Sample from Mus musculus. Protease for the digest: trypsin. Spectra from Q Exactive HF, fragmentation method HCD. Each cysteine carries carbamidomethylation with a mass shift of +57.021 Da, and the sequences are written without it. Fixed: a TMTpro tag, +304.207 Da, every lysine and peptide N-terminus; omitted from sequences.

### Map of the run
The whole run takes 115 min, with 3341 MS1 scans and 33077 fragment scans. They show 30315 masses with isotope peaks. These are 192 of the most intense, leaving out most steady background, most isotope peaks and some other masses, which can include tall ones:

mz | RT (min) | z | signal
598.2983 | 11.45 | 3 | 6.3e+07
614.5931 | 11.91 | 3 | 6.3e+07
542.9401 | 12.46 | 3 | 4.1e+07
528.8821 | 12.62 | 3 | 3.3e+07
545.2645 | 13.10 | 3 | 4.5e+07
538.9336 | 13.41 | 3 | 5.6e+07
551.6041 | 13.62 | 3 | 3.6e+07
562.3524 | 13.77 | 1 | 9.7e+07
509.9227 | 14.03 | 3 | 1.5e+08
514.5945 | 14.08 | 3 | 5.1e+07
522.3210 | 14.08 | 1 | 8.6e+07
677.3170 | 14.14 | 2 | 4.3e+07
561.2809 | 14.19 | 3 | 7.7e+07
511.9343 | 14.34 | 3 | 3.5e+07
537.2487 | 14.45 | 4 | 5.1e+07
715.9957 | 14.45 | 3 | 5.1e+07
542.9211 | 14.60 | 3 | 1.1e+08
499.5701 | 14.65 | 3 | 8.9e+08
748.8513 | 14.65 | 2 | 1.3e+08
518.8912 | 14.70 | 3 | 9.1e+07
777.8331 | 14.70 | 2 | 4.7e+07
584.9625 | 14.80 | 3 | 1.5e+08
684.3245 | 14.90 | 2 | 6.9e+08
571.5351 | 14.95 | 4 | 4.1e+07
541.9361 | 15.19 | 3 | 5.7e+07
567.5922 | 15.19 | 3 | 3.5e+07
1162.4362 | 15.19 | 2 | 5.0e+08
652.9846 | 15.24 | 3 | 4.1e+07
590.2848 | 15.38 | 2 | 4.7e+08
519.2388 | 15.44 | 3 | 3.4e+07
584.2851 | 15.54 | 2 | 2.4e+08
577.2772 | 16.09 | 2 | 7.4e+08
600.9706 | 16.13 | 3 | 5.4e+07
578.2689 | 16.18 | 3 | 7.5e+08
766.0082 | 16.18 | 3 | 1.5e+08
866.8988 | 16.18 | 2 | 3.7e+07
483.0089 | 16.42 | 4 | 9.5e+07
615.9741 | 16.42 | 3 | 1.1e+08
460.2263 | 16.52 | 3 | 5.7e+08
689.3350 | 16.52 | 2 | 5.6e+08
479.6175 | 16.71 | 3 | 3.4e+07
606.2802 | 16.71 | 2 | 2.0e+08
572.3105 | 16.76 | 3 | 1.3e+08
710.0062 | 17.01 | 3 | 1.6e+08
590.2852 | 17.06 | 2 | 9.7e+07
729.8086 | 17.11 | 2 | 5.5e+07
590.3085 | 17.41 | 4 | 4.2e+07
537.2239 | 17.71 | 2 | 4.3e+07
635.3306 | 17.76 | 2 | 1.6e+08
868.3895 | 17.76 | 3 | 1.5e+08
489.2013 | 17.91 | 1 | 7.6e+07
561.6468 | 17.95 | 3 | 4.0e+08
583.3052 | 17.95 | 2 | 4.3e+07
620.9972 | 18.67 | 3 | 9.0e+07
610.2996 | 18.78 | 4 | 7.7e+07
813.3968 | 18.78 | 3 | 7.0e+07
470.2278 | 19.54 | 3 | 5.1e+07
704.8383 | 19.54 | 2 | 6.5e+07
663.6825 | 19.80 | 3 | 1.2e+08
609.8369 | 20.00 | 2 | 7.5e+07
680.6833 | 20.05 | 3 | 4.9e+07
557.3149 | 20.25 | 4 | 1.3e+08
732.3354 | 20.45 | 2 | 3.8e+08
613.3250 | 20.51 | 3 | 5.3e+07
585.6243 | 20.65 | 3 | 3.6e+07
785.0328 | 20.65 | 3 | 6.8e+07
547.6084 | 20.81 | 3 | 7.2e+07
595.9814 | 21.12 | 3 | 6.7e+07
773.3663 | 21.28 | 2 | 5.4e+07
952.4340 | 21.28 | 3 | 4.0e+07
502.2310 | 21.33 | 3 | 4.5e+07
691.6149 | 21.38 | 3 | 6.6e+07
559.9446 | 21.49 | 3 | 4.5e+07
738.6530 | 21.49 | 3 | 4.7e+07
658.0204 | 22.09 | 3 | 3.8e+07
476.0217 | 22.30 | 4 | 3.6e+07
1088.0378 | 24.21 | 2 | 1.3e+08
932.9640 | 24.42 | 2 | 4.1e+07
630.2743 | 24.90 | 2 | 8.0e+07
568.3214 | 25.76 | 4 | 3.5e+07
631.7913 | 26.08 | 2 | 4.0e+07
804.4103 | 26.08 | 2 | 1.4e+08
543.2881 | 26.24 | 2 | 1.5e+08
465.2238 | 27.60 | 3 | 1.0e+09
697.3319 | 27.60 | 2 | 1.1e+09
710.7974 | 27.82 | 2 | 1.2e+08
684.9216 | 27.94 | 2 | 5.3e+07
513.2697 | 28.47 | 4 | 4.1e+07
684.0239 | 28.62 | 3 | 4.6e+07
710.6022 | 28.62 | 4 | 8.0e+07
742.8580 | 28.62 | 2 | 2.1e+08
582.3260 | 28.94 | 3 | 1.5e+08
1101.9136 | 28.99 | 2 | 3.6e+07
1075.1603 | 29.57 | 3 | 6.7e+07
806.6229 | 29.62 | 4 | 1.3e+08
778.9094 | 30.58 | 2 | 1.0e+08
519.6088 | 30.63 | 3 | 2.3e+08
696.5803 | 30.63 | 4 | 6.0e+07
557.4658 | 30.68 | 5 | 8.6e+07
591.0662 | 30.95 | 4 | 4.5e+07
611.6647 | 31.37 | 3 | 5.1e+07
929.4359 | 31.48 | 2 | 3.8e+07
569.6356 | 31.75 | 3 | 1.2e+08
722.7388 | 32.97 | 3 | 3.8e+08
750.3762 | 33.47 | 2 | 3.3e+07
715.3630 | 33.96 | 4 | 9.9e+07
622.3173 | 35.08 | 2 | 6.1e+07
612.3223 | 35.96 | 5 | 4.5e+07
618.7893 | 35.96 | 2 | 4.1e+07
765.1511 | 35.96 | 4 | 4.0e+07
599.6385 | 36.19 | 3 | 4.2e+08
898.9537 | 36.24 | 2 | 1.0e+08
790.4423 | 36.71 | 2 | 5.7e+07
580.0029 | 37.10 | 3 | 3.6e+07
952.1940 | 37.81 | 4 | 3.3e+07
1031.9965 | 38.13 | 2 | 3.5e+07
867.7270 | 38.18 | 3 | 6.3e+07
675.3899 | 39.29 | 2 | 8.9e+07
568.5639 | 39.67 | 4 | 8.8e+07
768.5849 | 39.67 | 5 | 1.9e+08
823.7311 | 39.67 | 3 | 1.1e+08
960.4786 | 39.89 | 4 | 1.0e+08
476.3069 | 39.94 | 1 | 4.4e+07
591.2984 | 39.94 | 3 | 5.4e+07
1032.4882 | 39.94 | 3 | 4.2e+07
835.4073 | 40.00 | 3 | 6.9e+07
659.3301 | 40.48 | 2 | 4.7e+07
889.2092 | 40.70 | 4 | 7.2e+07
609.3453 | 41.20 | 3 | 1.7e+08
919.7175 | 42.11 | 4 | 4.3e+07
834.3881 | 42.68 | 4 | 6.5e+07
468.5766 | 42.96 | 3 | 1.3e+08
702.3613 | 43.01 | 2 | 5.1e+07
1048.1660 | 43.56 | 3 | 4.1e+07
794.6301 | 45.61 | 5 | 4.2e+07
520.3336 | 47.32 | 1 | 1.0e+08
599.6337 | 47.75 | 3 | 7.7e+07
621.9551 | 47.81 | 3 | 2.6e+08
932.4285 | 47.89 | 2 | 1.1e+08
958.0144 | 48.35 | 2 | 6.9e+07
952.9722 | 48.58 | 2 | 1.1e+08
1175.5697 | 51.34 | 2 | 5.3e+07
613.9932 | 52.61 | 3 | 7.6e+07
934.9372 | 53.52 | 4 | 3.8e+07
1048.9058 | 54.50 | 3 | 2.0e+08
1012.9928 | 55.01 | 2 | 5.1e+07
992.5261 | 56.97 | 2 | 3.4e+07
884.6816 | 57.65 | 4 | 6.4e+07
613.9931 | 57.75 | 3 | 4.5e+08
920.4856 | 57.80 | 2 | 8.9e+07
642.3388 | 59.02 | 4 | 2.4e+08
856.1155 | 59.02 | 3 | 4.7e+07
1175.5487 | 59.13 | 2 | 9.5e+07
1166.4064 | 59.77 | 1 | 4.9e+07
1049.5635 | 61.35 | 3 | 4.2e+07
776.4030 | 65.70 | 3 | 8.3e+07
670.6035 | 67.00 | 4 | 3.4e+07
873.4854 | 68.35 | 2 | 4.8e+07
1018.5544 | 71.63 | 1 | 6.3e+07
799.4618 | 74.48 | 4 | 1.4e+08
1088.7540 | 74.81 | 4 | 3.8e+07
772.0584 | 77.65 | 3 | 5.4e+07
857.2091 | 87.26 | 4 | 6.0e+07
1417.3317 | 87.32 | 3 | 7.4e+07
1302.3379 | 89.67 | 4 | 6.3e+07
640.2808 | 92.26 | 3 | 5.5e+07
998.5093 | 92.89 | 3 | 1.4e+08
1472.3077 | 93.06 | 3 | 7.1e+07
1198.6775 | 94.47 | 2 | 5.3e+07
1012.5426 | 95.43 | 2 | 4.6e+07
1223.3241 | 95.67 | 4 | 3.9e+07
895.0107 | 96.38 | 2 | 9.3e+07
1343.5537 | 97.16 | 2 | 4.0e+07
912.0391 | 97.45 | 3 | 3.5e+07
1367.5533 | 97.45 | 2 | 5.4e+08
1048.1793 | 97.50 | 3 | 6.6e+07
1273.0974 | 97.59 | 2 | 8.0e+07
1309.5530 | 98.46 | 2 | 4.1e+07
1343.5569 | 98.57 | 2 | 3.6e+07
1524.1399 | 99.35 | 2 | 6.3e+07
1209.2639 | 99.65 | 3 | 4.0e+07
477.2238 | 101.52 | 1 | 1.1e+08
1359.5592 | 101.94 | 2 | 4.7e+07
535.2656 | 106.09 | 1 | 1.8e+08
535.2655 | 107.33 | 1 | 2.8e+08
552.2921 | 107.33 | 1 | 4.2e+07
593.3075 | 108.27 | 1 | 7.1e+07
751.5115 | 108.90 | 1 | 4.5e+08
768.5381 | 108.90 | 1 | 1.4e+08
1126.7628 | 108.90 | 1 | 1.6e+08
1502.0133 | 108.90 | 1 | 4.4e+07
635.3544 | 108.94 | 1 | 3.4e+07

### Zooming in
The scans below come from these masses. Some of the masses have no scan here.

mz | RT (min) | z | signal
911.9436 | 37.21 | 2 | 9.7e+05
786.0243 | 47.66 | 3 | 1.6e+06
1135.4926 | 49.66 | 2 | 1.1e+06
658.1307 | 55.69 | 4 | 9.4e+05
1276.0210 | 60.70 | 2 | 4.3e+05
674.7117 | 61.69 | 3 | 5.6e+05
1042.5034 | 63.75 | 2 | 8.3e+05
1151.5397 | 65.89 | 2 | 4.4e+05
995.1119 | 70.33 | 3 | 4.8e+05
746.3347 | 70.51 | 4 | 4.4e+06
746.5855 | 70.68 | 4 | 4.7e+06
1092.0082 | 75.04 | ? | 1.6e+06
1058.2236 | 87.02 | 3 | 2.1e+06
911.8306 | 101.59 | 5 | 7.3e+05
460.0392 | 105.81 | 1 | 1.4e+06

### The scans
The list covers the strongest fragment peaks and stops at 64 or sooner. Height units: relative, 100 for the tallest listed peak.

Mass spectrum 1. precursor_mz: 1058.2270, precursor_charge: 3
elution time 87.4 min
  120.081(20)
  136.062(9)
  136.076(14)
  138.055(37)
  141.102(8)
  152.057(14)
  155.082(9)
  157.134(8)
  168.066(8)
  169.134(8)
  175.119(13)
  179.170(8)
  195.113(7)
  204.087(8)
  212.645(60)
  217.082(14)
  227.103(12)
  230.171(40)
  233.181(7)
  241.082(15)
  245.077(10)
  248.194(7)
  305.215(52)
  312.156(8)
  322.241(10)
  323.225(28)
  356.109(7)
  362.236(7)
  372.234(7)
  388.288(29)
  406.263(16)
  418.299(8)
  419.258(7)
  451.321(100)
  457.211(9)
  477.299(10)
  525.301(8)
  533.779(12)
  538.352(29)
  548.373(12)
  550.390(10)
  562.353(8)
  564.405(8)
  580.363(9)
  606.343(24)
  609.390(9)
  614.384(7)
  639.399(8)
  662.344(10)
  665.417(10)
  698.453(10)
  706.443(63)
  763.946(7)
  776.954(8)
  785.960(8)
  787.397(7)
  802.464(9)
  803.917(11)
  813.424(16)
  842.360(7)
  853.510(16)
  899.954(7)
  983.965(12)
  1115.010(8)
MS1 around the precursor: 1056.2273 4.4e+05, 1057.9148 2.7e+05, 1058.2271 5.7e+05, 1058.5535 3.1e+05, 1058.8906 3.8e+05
Best candidate: TAEPVKS[Phospho]PTS[Phospho]PTQNLFPASK, 60%; TAEPVKSPT[Phospho]S[Phospho]PTQNLFPASK, 10%; TAEPVKS[Phospho]PTSPT[Phospho]QNLFPASK, 10%; TAEPVKSPTS[Phospho]PT[Phospho]QNLFPASK, 10%
Too few site-determining ions to place the modification firmly.
Ions assigned under the best match:
- y1, 451.321
- y4, 706.443
- intact tag, 305.215
- y2, 538.352
- b3, 606.343
- immonium F, 120.081
- y5, 853.510
- b1, 406.263
- b2, 477.299
- b5, 802.464
- y3, 609.390
- y11²⁺, 787.397

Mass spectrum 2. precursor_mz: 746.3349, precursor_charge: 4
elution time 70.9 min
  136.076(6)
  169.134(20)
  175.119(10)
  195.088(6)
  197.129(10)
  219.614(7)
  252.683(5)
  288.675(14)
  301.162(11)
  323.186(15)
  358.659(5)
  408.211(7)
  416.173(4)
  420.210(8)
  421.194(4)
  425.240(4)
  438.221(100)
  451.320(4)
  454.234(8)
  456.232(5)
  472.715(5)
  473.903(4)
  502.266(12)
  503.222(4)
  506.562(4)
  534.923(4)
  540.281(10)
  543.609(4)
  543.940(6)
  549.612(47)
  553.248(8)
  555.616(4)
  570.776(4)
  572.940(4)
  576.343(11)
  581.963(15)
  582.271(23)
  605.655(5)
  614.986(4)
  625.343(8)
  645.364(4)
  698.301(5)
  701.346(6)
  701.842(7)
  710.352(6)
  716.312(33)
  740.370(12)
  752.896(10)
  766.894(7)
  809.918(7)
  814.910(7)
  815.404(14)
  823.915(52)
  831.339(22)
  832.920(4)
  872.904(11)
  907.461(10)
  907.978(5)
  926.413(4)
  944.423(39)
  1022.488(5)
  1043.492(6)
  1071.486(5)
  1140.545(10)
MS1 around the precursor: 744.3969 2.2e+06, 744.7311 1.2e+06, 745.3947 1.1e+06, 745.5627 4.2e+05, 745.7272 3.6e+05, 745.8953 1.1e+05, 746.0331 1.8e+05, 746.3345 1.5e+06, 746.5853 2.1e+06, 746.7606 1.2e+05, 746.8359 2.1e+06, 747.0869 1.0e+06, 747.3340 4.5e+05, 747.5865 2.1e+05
Best candidate: RDS[Phospho]FDDRGPSLNPVLDYDHGS[Phospho]R, 99%
Ions assigned:
- y4-H3PO4, 438.221
- b12-H3PO4²⁺, 823.915
- y8-H3PO4, 944.423
- y6-H3PO4, 716.312
- b12³⁺, 582.271
- y7-H3PO4, 831.339
- PV-CO internal, 169.134
- b3-H3PO4²⁺, 323.186
- b2²⁺, 288.675
- b2, 576.343
- y3-H3PO4, 301.162
- b12²⁺, 872.904
- y1, 175.119
- y10-H3PO4, 1140.545
- PV internal, 197.129
- b5-H3PO4, 907.461
- y5-H3PO4, 553.248
- b5-H3PO4²⁺, 454.234
- b11-H3PO4²⁺, 766.894
- y4-H3PO4²⁺, 219.614
- HG internal, 195.088
- immonium Y, 136.076
- b10-H3PO4²⁺, 710.352
- y9-H3PO4, 1043.492
- b6-H3PO4, 1022.488
- y6-H3PO4²⁺, 358.659
- y8-H3PO4²⁺, 472.715
- PVLD internal, 425.240
- b5²⁺, 503.222
- b10³⁺, 506.562
- y7-H3PO4²⁺, 416.173
- y10-H3PO4²⁺, 570.776
- b3-H3PO4, 645.364

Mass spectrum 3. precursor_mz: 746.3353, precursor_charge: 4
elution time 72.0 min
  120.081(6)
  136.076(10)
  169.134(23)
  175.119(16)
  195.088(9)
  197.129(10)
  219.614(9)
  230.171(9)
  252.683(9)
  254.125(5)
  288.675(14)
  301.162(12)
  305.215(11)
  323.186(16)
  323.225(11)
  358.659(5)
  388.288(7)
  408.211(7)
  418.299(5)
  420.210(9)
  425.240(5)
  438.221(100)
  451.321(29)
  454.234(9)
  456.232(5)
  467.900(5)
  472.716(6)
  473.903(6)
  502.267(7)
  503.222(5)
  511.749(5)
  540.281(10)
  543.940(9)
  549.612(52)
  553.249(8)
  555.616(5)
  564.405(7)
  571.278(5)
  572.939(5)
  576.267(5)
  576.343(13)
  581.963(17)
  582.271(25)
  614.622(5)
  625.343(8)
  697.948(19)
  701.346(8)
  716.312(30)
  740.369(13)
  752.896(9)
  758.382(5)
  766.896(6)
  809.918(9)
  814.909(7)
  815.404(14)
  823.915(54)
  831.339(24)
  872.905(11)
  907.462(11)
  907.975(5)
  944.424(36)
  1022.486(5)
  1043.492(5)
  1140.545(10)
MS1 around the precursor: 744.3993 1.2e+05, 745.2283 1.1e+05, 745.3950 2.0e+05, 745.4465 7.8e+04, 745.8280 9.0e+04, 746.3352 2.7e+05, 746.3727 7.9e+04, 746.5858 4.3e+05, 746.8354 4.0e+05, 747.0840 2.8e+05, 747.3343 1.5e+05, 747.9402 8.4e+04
The same precursor as scan 2. Shared peaks include that scan's b2, b2²⁺, b5²⁺, b12²⁺, b12³⁺ and y1.
Best candidate: RDS[Phospho]FDDRGPSLNPVLDYDHGS[Phospho]R, 99%
Ions assigned:
- y4-H3PO4, 438.221
- b12-H3PO4²⁺, 823.915
- y8-H3PO4, 944.424
- y6-H3PO4, 716.312
- b12³⁺, 582.271
- y7-H3PO4, 831.339
- PV-CO internal, 169.134
- y1, 175.119
- b3-H3PO4²⁺, 323.186
- b2²⁺, 288.675
- b2, 576.343
- y3-H3PO4, 301.162
- b12²⁺, 872.905
- b5-H3PO4, 907.462
- intact tag, 305.215
- PV internal, 197.129
- y10-H3PO4, 1140.545
- immonium Y, 136.076
- b5-H3PO4²⁺, 454.234
- HG internal, 195.088
- y4-H3PO4²⁺, 219.614
- y5-H3PO4, 553.249
- b11-H3PO4²⁺, 766.896
- immonium F, 120.081
- y8-H3PO4²⁺, 472.716
- b6-H3PO4, 1022.486
- y6-H3PO4²⁺, 358.659
- b6-H3PO4²⁺, 511.749
- PVLD internal, 425.240
- y9-H3PO4, 1043.492
- b13³⁺, 614.622
- b5²⁺, 503.222

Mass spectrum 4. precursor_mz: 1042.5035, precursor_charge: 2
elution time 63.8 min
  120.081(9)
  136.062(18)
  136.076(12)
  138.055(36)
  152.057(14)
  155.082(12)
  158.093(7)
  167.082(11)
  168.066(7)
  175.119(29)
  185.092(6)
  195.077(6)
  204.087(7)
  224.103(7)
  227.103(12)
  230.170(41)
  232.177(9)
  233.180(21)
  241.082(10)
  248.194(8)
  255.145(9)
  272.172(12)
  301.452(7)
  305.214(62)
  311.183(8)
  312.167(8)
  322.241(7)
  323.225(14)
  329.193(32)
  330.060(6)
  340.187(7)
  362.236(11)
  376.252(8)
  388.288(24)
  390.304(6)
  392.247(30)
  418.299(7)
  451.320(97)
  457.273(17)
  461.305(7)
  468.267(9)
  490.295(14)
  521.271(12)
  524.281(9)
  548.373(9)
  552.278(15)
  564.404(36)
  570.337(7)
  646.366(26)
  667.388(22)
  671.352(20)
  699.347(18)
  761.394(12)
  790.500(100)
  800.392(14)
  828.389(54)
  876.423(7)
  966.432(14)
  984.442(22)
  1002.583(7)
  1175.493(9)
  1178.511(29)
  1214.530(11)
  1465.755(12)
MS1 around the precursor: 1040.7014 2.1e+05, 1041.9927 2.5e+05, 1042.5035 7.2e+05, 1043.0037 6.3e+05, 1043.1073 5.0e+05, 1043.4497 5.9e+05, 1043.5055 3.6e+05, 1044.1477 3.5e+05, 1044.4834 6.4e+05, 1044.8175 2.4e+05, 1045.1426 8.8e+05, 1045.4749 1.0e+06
Best candidate: unknown

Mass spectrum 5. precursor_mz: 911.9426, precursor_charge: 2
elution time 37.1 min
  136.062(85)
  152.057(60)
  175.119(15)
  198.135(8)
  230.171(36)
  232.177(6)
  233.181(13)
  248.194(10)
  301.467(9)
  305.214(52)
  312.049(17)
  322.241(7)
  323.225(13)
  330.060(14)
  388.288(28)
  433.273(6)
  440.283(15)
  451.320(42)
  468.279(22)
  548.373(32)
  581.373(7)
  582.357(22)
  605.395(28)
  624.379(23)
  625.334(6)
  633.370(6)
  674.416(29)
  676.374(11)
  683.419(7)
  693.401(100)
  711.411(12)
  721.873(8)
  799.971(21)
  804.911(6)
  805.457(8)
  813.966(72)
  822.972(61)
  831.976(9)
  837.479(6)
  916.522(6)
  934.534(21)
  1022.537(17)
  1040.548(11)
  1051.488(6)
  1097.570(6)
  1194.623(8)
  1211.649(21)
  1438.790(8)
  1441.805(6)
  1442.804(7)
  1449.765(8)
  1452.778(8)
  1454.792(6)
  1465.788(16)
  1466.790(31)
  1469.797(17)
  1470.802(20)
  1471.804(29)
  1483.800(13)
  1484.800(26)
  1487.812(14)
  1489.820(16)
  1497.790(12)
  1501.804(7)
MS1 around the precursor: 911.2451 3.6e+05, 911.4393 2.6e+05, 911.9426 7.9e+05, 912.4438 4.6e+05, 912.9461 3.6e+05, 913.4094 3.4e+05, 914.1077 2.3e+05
Best candidate: YRS[Phospho]PYS[Phospho]GPK, 98%
Ions assigned:
- b3-H3PO4, 693.401
- intact tag, 305.214
- y1, 451.320
- y2, 548.373
- y4-H3PO4, 674.416
- y3, 605.395
- b2, 624.379
- b1, 468.279
- y6-H3PO4, 934.534
- a1, 440.283
- y5-H3PO4, 837.479
- b5, 1051.488

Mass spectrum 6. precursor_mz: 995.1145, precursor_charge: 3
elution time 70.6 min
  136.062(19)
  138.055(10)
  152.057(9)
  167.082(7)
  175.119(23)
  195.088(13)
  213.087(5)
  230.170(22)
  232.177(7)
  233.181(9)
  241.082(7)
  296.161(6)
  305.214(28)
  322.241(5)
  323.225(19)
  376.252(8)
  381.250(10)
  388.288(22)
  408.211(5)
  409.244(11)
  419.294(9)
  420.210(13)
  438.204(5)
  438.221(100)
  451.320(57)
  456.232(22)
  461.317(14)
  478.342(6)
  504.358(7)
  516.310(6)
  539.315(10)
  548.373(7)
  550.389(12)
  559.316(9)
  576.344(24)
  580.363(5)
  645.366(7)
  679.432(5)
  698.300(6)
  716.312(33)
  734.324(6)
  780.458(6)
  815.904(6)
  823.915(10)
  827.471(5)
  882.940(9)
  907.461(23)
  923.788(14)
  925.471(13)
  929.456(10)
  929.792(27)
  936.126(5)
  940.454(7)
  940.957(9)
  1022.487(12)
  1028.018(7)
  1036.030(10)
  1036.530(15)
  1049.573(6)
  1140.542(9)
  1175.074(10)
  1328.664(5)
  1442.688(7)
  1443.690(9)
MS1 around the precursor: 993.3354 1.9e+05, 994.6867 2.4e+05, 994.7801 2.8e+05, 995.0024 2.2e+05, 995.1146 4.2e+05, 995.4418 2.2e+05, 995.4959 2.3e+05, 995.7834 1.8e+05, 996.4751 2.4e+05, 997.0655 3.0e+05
Best candidate: RDS[Phospho]FDDRGPSLNPVLDYDHGS[Phospho]R as its M+1 isotope, 80%
Ions assigned:
- y4-H3PO4, 438.221
- y6-H3PO4, 716.312
- intact tag, 305.214
- b2, 576.344
- y1, 175.119
- b5-H3PO4, 907.461
- b16-H3PO4²⁺ iso1, 1036.530
- b1, 461.317
- b6-H3PO4, 1022.487
- b16-H3PO4²⁺, 1036.030
- b12-H3PO4²⁺, 823.915
- b18-H3PO4²⁺, 1175.074
- y16-H3PO4²⁺, 882.940
- y10-H3PO4, 1140.542
- y17-H3PO4²⁺ iso1, 940.957
- b2-NH3, 559.316
- b3-H3PO4, 645.366
- y17-H3PO4²⁺, 940.454

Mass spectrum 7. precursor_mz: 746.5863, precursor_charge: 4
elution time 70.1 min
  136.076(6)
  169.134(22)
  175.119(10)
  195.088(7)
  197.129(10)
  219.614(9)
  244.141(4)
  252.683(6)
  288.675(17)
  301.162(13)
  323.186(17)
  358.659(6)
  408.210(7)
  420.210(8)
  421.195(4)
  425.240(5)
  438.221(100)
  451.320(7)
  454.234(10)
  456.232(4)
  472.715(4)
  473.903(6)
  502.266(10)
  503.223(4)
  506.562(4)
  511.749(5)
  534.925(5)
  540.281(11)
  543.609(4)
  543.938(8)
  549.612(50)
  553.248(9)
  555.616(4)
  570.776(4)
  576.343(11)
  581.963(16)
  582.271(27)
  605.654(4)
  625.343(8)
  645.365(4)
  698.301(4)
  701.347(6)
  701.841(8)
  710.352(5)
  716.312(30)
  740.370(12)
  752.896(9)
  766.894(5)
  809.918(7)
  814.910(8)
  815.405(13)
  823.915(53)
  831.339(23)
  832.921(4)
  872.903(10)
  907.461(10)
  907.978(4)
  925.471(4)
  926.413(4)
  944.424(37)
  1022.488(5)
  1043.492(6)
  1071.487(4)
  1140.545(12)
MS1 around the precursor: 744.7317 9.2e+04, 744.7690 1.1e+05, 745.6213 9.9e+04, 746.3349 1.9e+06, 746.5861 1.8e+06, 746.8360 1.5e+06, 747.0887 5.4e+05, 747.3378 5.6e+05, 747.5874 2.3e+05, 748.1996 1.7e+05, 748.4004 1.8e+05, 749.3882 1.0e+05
Best candidate: RDS[Phospho]FDDRGPSLNPVLDYDHGS[Phospho]R as its M+1 isotope, 95%
Ions assigned:
- y4-H3PO4, 438.221
- b12-H3PO4²⁺, 823.915
- y8-H3PO4, 944.424
- y6-H3PO4, 716.312
- b12³⁺, 582.271
- y7-H3PO4, 831.339
- PV-CO internal, 169.134
- b3-H3PO4²⁺, 323.186
- b2²⁺, 288.675
- y3-H3PO4, 301.162
- y10-H3PO4, 1140.545
- b2, 576.343
- y1, 175.119
- b5-H3PO4²⁺, 454.234
- PV internal, 197.129
- b12²⁺, 872.903
- b5-H3PO4, 907.461
- y4-H3PO4²⁺, 219.614
- y5-H3PO4, 553.248
- HG internal, 195.088
- y6-H3PO4²⁺, 358.659
- immonium Y, 136.076
- y9-H3PO4, 1043.492
- b6-H3PO4²⁺, 511.749
- b6-H3PO4, 1022.488
- b11-H3PO4²⁺, 766.894
- PVLD internal, 425.240
- b10-H3PO4²⁺, 710.352
- y8-H3PO4²⁺, 472.715
- b5²⁺, 503.223
- y10-H3PO4²⁺, 570.776
- y2-H3PO4, 244.141
- y18³⁺, 698.301
- b10³⁺, 506.562
- b3-H3PO4, 645.365

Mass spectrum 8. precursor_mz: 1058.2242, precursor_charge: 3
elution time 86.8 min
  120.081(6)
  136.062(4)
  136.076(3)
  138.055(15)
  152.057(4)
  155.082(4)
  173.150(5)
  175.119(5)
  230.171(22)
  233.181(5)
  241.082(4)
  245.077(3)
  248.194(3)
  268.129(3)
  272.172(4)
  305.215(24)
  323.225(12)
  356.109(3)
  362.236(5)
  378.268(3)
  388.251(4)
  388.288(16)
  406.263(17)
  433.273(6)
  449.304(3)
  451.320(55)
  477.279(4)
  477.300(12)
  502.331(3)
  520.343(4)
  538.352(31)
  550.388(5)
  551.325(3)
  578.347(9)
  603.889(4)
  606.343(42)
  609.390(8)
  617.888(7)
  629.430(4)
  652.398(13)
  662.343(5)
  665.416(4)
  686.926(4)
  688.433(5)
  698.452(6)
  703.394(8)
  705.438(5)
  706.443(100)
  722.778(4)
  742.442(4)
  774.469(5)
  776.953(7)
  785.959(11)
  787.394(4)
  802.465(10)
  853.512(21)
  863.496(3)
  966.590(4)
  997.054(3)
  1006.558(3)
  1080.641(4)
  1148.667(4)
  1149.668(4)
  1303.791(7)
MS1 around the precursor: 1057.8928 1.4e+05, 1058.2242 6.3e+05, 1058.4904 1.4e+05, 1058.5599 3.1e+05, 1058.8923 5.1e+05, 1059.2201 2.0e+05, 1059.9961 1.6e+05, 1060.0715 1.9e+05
Best candidate: TAEPVKS[Phospho]PTS[Phospho]PTQNLFPASK, 80%; TAEPVKS[Phospho]PT[Phospho]SPTQNLFPASK, 10%; TAEPVKS[Phospho]PTSPT[Phospho]QNLFPASK, 10%
Too few site-determining ions to place the modification firmly.
Ions assigned under the best match:
- y4, 706.443
- y1, 451.320
- b3, 606.343
- y2, 538.352
- intact tag, 305.215
- y5, 853.512
- b1, 406.263
- b7-H3PO4²⁺, 652.398
- b2, 477.300
- b5, 802.465
- a3, 578.347
- y3, 609.390
- b4, 703.394
- b7-H3PO4, 1303.791
- b6²⁺, 617.888
- immonium F, 120.081
- y4-H2O, 688.433
- a5, 774.469
- y7, 1080.641
- y6, 966.590
- PVK internal, 629.430
- y2-H2O, 520.343
- y11²⁺, 787.394
- a1, 378.268
- a2, 449.304

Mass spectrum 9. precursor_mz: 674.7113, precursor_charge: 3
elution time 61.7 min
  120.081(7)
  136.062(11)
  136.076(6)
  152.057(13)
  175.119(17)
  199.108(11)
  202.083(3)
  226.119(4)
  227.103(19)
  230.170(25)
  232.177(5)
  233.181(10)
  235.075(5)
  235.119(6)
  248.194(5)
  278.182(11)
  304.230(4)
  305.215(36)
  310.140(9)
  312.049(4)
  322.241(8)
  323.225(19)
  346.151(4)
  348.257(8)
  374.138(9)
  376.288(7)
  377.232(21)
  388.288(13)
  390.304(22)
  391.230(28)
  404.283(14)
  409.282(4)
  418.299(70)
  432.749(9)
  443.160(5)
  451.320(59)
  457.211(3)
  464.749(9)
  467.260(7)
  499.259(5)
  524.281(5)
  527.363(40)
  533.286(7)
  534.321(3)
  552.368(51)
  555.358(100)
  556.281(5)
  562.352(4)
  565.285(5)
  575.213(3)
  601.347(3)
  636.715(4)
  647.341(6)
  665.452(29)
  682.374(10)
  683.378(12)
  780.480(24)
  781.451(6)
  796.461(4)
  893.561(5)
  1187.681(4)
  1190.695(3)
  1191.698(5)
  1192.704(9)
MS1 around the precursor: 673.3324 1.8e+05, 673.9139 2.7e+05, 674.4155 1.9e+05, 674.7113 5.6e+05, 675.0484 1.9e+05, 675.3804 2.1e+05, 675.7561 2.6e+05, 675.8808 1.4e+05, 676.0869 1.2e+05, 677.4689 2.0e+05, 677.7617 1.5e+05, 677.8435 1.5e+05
Best candidate: LHPEM[Oxidation]SNLDLTK, 99%
Ions assigned:
- b2, 555.358
- b1, 418.299
- y1, 451.320
- y2, 552.368
- a2, 527.363
- intact tag, 305.215
- y3, 665.452
- b4²⁺, 391.230
- y4, 780.480
- a1, 390.304
- PE internal, 227.103
- b2²⁺, 278.182
- PE-CO internal, 199.108
- b5²⁺, 464.749
- PEM[Oxidation] internal, 374.138
- b4, 781.451
- HP internal, 235.119
- b7-H2O²⁺, 556.281
- y5, 893.561
- b6-H2O²⁺, 499.259
- M[Oxidation]S internal, 235.075
- b7²⁺, 565.285
- SN internal, 202.083
- PEM[Oxidation]SN internal, 575.213

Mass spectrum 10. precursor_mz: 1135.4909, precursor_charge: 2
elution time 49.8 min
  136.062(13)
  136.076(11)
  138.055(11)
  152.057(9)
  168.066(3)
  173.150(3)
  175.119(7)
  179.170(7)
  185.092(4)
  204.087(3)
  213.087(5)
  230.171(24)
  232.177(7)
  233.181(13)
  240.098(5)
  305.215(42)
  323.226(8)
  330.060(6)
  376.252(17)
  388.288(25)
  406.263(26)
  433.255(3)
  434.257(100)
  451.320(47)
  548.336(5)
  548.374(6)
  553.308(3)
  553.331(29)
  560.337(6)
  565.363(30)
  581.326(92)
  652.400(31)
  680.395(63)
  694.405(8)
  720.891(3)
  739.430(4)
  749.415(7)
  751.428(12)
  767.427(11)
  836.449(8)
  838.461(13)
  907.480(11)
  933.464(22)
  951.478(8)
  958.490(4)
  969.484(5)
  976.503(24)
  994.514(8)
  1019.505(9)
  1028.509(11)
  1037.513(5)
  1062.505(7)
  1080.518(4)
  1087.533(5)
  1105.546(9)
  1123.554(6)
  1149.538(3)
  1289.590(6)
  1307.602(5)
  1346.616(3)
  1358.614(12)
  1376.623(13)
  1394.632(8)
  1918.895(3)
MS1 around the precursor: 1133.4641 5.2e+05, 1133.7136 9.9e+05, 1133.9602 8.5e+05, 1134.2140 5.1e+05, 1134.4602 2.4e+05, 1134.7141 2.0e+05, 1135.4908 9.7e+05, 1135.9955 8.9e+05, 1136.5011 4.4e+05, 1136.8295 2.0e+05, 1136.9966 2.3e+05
Best candidate: EFVSS[Phospho]DESS[Phospho]SGENK, 80%; EFVSS[Phospho]DES[Phospho]SSGENK, 15%
Too few site-determining ions to place the modification firmly.
Ions assigned under the best match:
- b1, 434.257
- b2, 581.326
- b3, 680.395
- y1, 451.320
- intact tag, 305.215
- a3, 652.400
- y2, 565.363
- a2, 553.331
- a1, 406.263
- y5, 838.461
- y4, 751.428
- y6-H3PO4, 907.480
- b4, 767.427
- y7-H3PO4, 994.514
- b6-H3PO4, 951.478
- b5-H3PO4, 836.449
- y3, 694.405
- b4-H2O, 749.415
- y8-H3PO4, 1123.554
- y2-NH3, 548.336
- a4, 739.430
- b7-H3PO4, 1080.518

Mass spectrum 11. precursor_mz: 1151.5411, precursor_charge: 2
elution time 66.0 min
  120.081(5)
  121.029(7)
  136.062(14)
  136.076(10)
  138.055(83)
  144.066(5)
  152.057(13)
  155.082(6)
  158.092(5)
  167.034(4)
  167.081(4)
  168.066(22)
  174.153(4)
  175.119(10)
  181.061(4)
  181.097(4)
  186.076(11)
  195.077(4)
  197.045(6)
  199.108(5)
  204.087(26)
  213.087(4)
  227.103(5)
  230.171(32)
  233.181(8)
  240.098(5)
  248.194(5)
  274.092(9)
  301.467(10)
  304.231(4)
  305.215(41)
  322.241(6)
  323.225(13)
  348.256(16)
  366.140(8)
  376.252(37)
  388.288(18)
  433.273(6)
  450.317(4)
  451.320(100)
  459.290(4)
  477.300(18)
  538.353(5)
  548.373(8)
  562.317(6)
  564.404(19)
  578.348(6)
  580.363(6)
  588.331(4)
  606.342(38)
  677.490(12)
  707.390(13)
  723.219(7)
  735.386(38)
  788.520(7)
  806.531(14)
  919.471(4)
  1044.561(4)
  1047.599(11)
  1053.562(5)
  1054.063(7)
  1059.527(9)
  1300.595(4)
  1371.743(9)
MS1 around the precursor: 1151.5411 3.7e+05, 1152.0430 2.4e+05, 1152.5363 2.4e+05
Best candidate: ATEEPSGT[Phospho]GS[Phospho]DELIK, 85%; ATEEPS[Phospho]GTGS[Phospho]DELIK, 10%
Too few site-determining ions to place the modification firmly.
Ions assigned under the best match:
- y1, 451.320
- intact tag, 305.215
- b3, 606.342
- b4, 735.386
- b1, 376.252
- y2, 564.404
- b2, 477.300
- a1, 348.256
- y4, 806.531
- a4, 707.390
- y3, 677.490
- y7-H3PO4, 1047.599
- b8-H3PO4, 1059.527
- y4-H2O, 788.520
- a3, 578.348
- EP-CO internal, 199.108
- EP internal, 227.103
- b3-H2O, 588.331
- b6, 919.471
- b2-H2O, 459.290

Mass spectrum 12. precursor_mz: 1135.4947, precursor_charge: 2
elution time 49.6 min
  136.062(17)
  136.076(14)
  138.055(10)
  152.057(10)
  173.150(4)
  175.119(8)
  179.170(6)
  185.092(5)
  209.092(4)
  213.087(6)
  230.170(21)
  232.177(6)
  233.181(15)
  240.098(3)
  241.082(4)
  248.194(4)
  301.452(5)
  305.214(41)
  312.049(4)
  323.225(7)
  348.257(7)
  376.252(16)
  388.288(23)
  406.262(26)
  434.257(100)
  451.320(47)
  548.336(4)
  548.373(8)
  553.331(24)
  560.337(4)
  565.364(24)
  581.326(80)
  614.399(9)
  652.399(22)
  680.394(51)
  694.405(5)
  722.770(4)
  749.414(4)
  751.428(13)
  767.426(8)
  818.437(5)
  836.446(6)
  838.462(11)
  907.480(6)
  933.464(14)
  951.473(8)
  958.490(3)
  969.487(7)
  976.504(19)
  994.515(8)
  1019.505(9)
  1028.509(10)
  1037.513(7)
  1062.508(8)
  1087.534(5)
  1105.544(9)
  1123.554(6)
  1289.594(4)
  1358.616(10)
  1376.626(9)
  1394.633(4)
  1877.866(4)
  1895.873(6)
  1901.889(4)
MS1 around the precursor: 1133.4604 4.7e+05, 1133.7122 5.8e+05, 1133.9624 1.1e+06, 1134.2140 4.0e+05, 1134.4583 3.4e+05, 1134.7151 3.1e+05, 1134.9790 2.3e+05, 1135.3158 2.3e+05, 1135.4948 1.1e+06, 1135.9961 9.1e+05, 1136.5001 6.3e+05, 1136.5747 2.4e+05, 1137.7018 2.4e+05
Best candidate: EFVSS[Phospho]DESS[Phospho]SGENK, 75%; EFVSS[Phospho]DES[Phospho]SSGENK, 20%
Too few site-determining ions to place the modification firmly.
Ions assigned under the best match:
- b1, 434.257
- b2, 581.326
- b3, 680.394
- y1, 451.320
- intact tag, 305.214
- a1, 406.262
- a2, 553.331
- y2, 565.364
- a3, 652.399
- y4, 751.428
- y5, 838.462
- b4, 767.426
- y7-H3PO4, 994.515
- b6-H3PO4, 951.473
- b5-H3PO4, 836.446
- y8-H3PO4, 1123.554
- y6-H3PO4, 907.480
- y3, 694.405
- b4-H2O, 749.414
- y2-NH3, 548.336

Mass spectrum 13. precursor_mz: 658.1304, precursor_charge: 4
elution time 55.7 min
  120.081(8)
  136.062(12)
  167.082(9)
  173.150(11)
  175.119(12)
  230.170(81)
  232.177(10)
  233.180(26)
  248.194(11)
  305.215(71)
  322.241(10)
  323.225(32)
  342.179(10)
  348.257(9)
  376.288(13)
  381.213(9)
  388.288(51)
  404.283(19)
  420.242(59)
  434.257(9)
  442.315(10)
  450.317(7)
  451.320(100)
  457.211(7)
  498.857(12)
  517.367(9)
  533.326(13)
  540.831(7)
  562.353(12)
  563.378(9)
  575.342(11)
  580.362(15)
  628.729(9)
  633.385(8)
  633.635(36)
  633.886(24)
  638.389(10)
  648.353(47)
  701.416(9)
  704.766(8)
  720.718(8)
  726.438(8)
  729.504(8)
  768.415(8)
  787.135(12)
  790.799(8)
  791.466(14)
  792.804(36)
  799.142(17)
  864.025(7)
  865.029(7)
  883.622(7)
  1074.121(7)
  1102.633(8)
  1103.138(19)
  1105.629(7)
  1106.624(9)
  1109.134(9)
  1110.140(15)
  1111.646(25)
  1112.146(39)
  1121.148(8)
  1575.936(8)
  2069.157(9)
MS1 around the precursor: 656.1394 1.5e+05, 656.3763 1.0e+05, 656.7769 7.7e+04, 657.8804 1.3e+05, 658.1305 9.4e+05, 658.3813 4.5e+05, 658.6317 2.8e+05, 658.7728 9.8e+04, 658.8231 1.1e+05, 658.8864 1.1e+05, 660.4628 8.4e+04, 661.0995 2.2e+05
Best candidate: DLDKS[Phospho]QEEIKK, 99%
Ions assigned:
- y1, 451.320
- intact tag, 305.215
- b1, 420.242
- b3, 648.353
- precursor-H3PO4⁴⁺, 633.635
- precursor-H3PO4⁴⁺ iso1, 633.886
- b2, 533.326
- y3²⁺, 498.857
- b5-H3PO4²⁺, 575.342
- y2²⁺, 442.315
- y4²⁺, 563.378
- b8-H3PO4²⁺, 768.415
- y7-H3PO4²⁺, 726.438
- b4²⁺, 540.831
- y2, 883.622
- y10²⁺, 1105.629

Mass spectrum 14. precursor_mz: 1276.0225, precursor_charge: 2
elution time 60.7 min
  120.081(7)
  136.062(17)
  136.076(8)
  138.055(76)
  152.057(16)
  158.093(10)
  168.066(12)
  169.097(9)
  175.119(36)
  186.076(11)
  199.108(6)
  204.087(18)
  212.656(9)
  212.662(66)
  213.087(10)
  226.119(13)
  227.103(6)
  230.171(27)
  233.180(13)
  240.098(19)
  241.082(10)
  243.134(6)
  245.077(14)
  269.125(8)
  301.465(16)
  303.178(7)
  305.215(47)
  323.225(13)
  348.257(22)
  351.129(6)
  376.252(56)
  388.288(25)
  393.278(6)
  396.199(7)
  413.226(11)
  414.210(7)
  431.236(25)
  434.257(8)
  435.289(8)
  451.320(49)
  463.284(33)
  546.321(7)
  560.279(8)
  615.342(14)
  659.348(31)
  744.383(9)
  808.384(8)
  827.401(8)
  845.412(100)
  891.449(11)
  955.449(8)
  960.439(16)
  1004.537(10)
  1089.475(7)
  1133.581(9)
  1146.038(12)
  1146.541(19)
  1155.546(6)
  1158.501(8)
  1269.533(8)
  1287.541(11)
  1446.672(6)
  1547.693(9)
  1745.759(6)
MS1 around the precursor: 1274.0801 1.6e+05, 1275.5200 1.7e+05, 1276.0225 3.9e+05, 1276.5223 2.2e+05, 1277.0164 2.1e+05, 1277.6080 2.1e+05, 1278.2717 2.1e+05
Best candidate: ASM[Oxidation]S[Phospho]EFLES[Phospho]EDGEVEQQR, 98%
Ions assigned:
- y7, 845.412
- b1, 376.252
- intact tag, 305.215
- y1, 175.119
- b2, 463.284
- y5, 659.348
- y3, 431.236
- a1, 348.257
- y8, 960.439
- y11-H3PO4, 1287.541
- y3-H2O, 413.226
- y1-NH3, 158.093
- y13-H3PO4, 1547.693
- y7-H2O, 827.401
- y4, 560.279
- a2, 435.289
- b5-H3PO4, 808.384
- y10-H3PO4, 1158.501
- b6-H3PO4, 955.449
- b3-CH4SO, 546.321
- y9, 1089.475
- y3-NH3, 414.210
- y2, 303.178
- immonium F, 120.081

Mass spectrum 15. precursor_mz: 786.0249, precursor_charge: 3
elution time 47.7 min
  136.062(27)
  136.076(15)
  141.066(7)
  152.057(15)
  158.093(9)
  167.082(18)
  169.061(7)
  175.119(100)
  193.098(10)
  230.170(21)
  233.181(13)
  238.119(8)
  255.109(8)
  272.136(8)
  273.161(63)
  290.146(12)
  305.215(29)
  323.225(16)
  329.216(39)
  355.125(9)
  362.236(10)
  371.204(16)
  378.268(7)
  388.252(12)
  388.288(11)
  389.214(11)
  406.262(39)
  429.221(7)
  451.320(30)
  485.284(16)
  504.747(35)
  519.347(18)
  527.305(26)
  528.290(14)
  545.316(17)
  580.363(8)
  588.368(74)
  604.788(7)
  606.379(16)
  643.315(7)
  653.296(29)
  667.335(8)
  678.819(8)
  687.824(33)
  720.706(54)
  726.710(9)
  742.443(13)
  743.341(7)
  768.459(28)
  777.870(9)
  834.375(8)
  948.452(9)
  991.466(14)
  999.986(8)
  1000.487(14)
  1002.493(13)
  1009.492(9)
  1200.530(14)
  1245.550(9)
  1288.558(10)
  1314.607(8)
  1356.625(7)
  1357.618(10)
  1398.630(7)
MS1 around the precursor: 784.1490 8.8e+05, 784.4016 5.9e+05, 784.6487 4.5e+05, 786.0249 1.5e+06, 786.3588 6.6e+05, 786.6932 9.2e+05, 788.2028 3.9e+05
Best candidate: TLSPT[Phospho]PS[Phospho]AEGYQDVRDR, 85%; TLS[Phospho]PTPS[Phospho]AEGYQDVRDR, 10%
Too few site-determining ions to place the modification firmly.
Ions assigned under the best match:
- y1, 175.119
- b3-H2O, 588.368
- y4²⁺, 273.161
- b1, 406.262
- y8²⁺, 504.747
- y12-H3PO4²⁺, 687.824
- intact tag, 305.215
- y4-H2O, 527.305
- b2, 519.347
- y4, 545.316
- b3, 606.379
- DVR internal, 371.204
- immonium Y, 136.076
- y8-NH3, 991.466
- y4-NH3, 528.290
- y2, 290.146
- y1-NH3, 158.093
- y2-H2O, 272.136
- y10²⁺, 604.788
- a1, 378.268
- y3-NH3, 429.221
- y5-NH3, 643.315

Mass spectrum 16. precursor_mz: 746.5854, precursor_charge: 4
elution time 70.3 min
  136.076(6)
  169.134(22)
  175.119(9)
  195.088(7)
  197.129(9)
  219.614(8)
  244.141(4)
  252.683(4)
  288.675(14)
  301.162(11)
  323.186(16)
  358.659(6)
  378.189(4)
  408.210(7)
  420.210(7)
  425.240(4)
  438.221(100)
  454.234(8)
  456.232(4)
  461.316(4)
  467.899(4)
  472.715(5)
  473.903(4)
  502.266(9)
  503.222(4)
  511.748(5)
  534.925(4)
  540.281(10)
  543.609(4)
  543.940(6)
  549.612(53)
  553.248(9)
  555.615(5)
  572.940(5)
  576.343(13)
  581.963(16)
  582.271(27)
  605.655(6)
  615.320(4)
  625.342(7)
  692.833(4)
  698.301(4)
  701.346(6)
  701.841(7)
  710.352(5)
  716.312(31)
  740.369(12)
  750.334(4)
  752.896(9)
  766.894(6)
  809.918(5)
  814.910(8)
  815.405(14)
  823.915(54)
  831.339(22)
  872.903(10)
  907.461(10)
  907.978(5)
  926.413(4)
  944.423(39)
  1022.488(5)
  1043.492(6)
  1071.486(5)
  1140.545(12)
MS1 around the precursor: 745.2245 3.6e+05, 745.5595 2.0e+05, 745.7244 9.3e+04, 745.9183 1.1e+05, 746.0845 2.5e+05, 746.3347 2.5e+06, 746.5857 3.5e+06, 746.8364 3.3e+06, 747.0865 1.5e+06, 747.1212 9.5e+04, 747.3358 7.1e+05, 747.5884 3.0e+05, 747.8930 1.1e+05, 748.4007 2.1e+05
Best candidate: RDS[Phospho]FDDRGPSLNPVLDYDHGS[Phospho]R as its M+1 isotope, 80%
Ions assigned:
- y4-H3PO4, 438.221
- b12-H3PO4²⁺, 823.915
- y8-H3PO4, 944.423
- y6-H3PO4, 716.312
- b12³⁺, 582.271
- y7-H3PO4, 831.339
- PV-CO internal, 169.134
- b3-H3PO4²⁺, 323.186
- b2²⁺, 288.675
- b2, 576.343
- y10-H3PO4, 1140.545
- y3-H3PO4, 301.162
- b5-H3PO4, 907.461
- b12²⁺, 872.903
- y1, 175.119
- PV internal, 197.129
- y5-H3PO4, 553.248
- b5-H3PO4²⁺, 454.234
- y4-H3PO4²⁺, 219.614
- HG internal, 195.088
- immonium Y, 136.076
- y9-H3PO4, 1043.492
- b11-H3PO4²⁺, 766.894
- y6-H3PO4²⁺, 358.659
- b10-H3PO4²⁺, 710.352
- y8-H3PO4²⁺, 472.715
- b6-H3PO4, 1022.488
- b6-H3PO4²⁺, 511.748
- PVLD internal, 425.240
- b10-H2O²⁺, 750.334
- y18³⁺, 698.301
- b1, 461.316
- b5²⁺, 503.222
- y2-H3PO4, 244.141

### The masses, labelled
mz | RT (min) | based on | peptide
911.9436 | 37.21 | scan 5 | YRS[Phospho]PYS[Phospho]GPK
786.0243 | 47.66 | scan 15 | TLSPT[Phospho]PS[Phospho]AEGYQDVRDR (site uncertain)
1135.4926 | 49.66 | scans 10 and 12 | EFVSS[Phospho]DESS[Phospho]SGENK (site uncertain)
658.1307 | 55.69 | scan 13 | DLDKS[Phospho]QEEIKK
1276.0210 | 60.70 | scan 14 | ASM[Oxidation]S[Phospho]EFLES[Phospho]EDGEVEQQR
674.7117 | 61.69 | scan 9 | LHPEM[Oxidation]SNLDLTK
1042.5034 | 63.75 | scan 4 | unlabelled
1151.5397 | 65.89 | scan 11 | ATEEPSGT[Phospho]GS[Phospho]DELIK (site uncertain)
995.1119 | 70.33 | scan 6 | RDS[Phospho]FDDRGPSLNPVLDYDHGS[Phospho]R as its M+1 isotope (uncertain)
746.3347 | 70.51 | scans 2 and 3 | RDS[Phospho]FDDRGPSLNPVLDYDHGS[Phospho]R
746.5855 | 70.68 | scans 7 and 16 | RDS[Phospho]FDDRGPSLNPVLDYDHGS[Phospho]R as its M+1 isotope
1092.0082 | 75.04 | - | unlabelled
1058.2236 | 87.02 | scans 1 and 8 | TAEPVKS[Phospho]PTS[Phospho]PTQNLFPASK (site uncertain)
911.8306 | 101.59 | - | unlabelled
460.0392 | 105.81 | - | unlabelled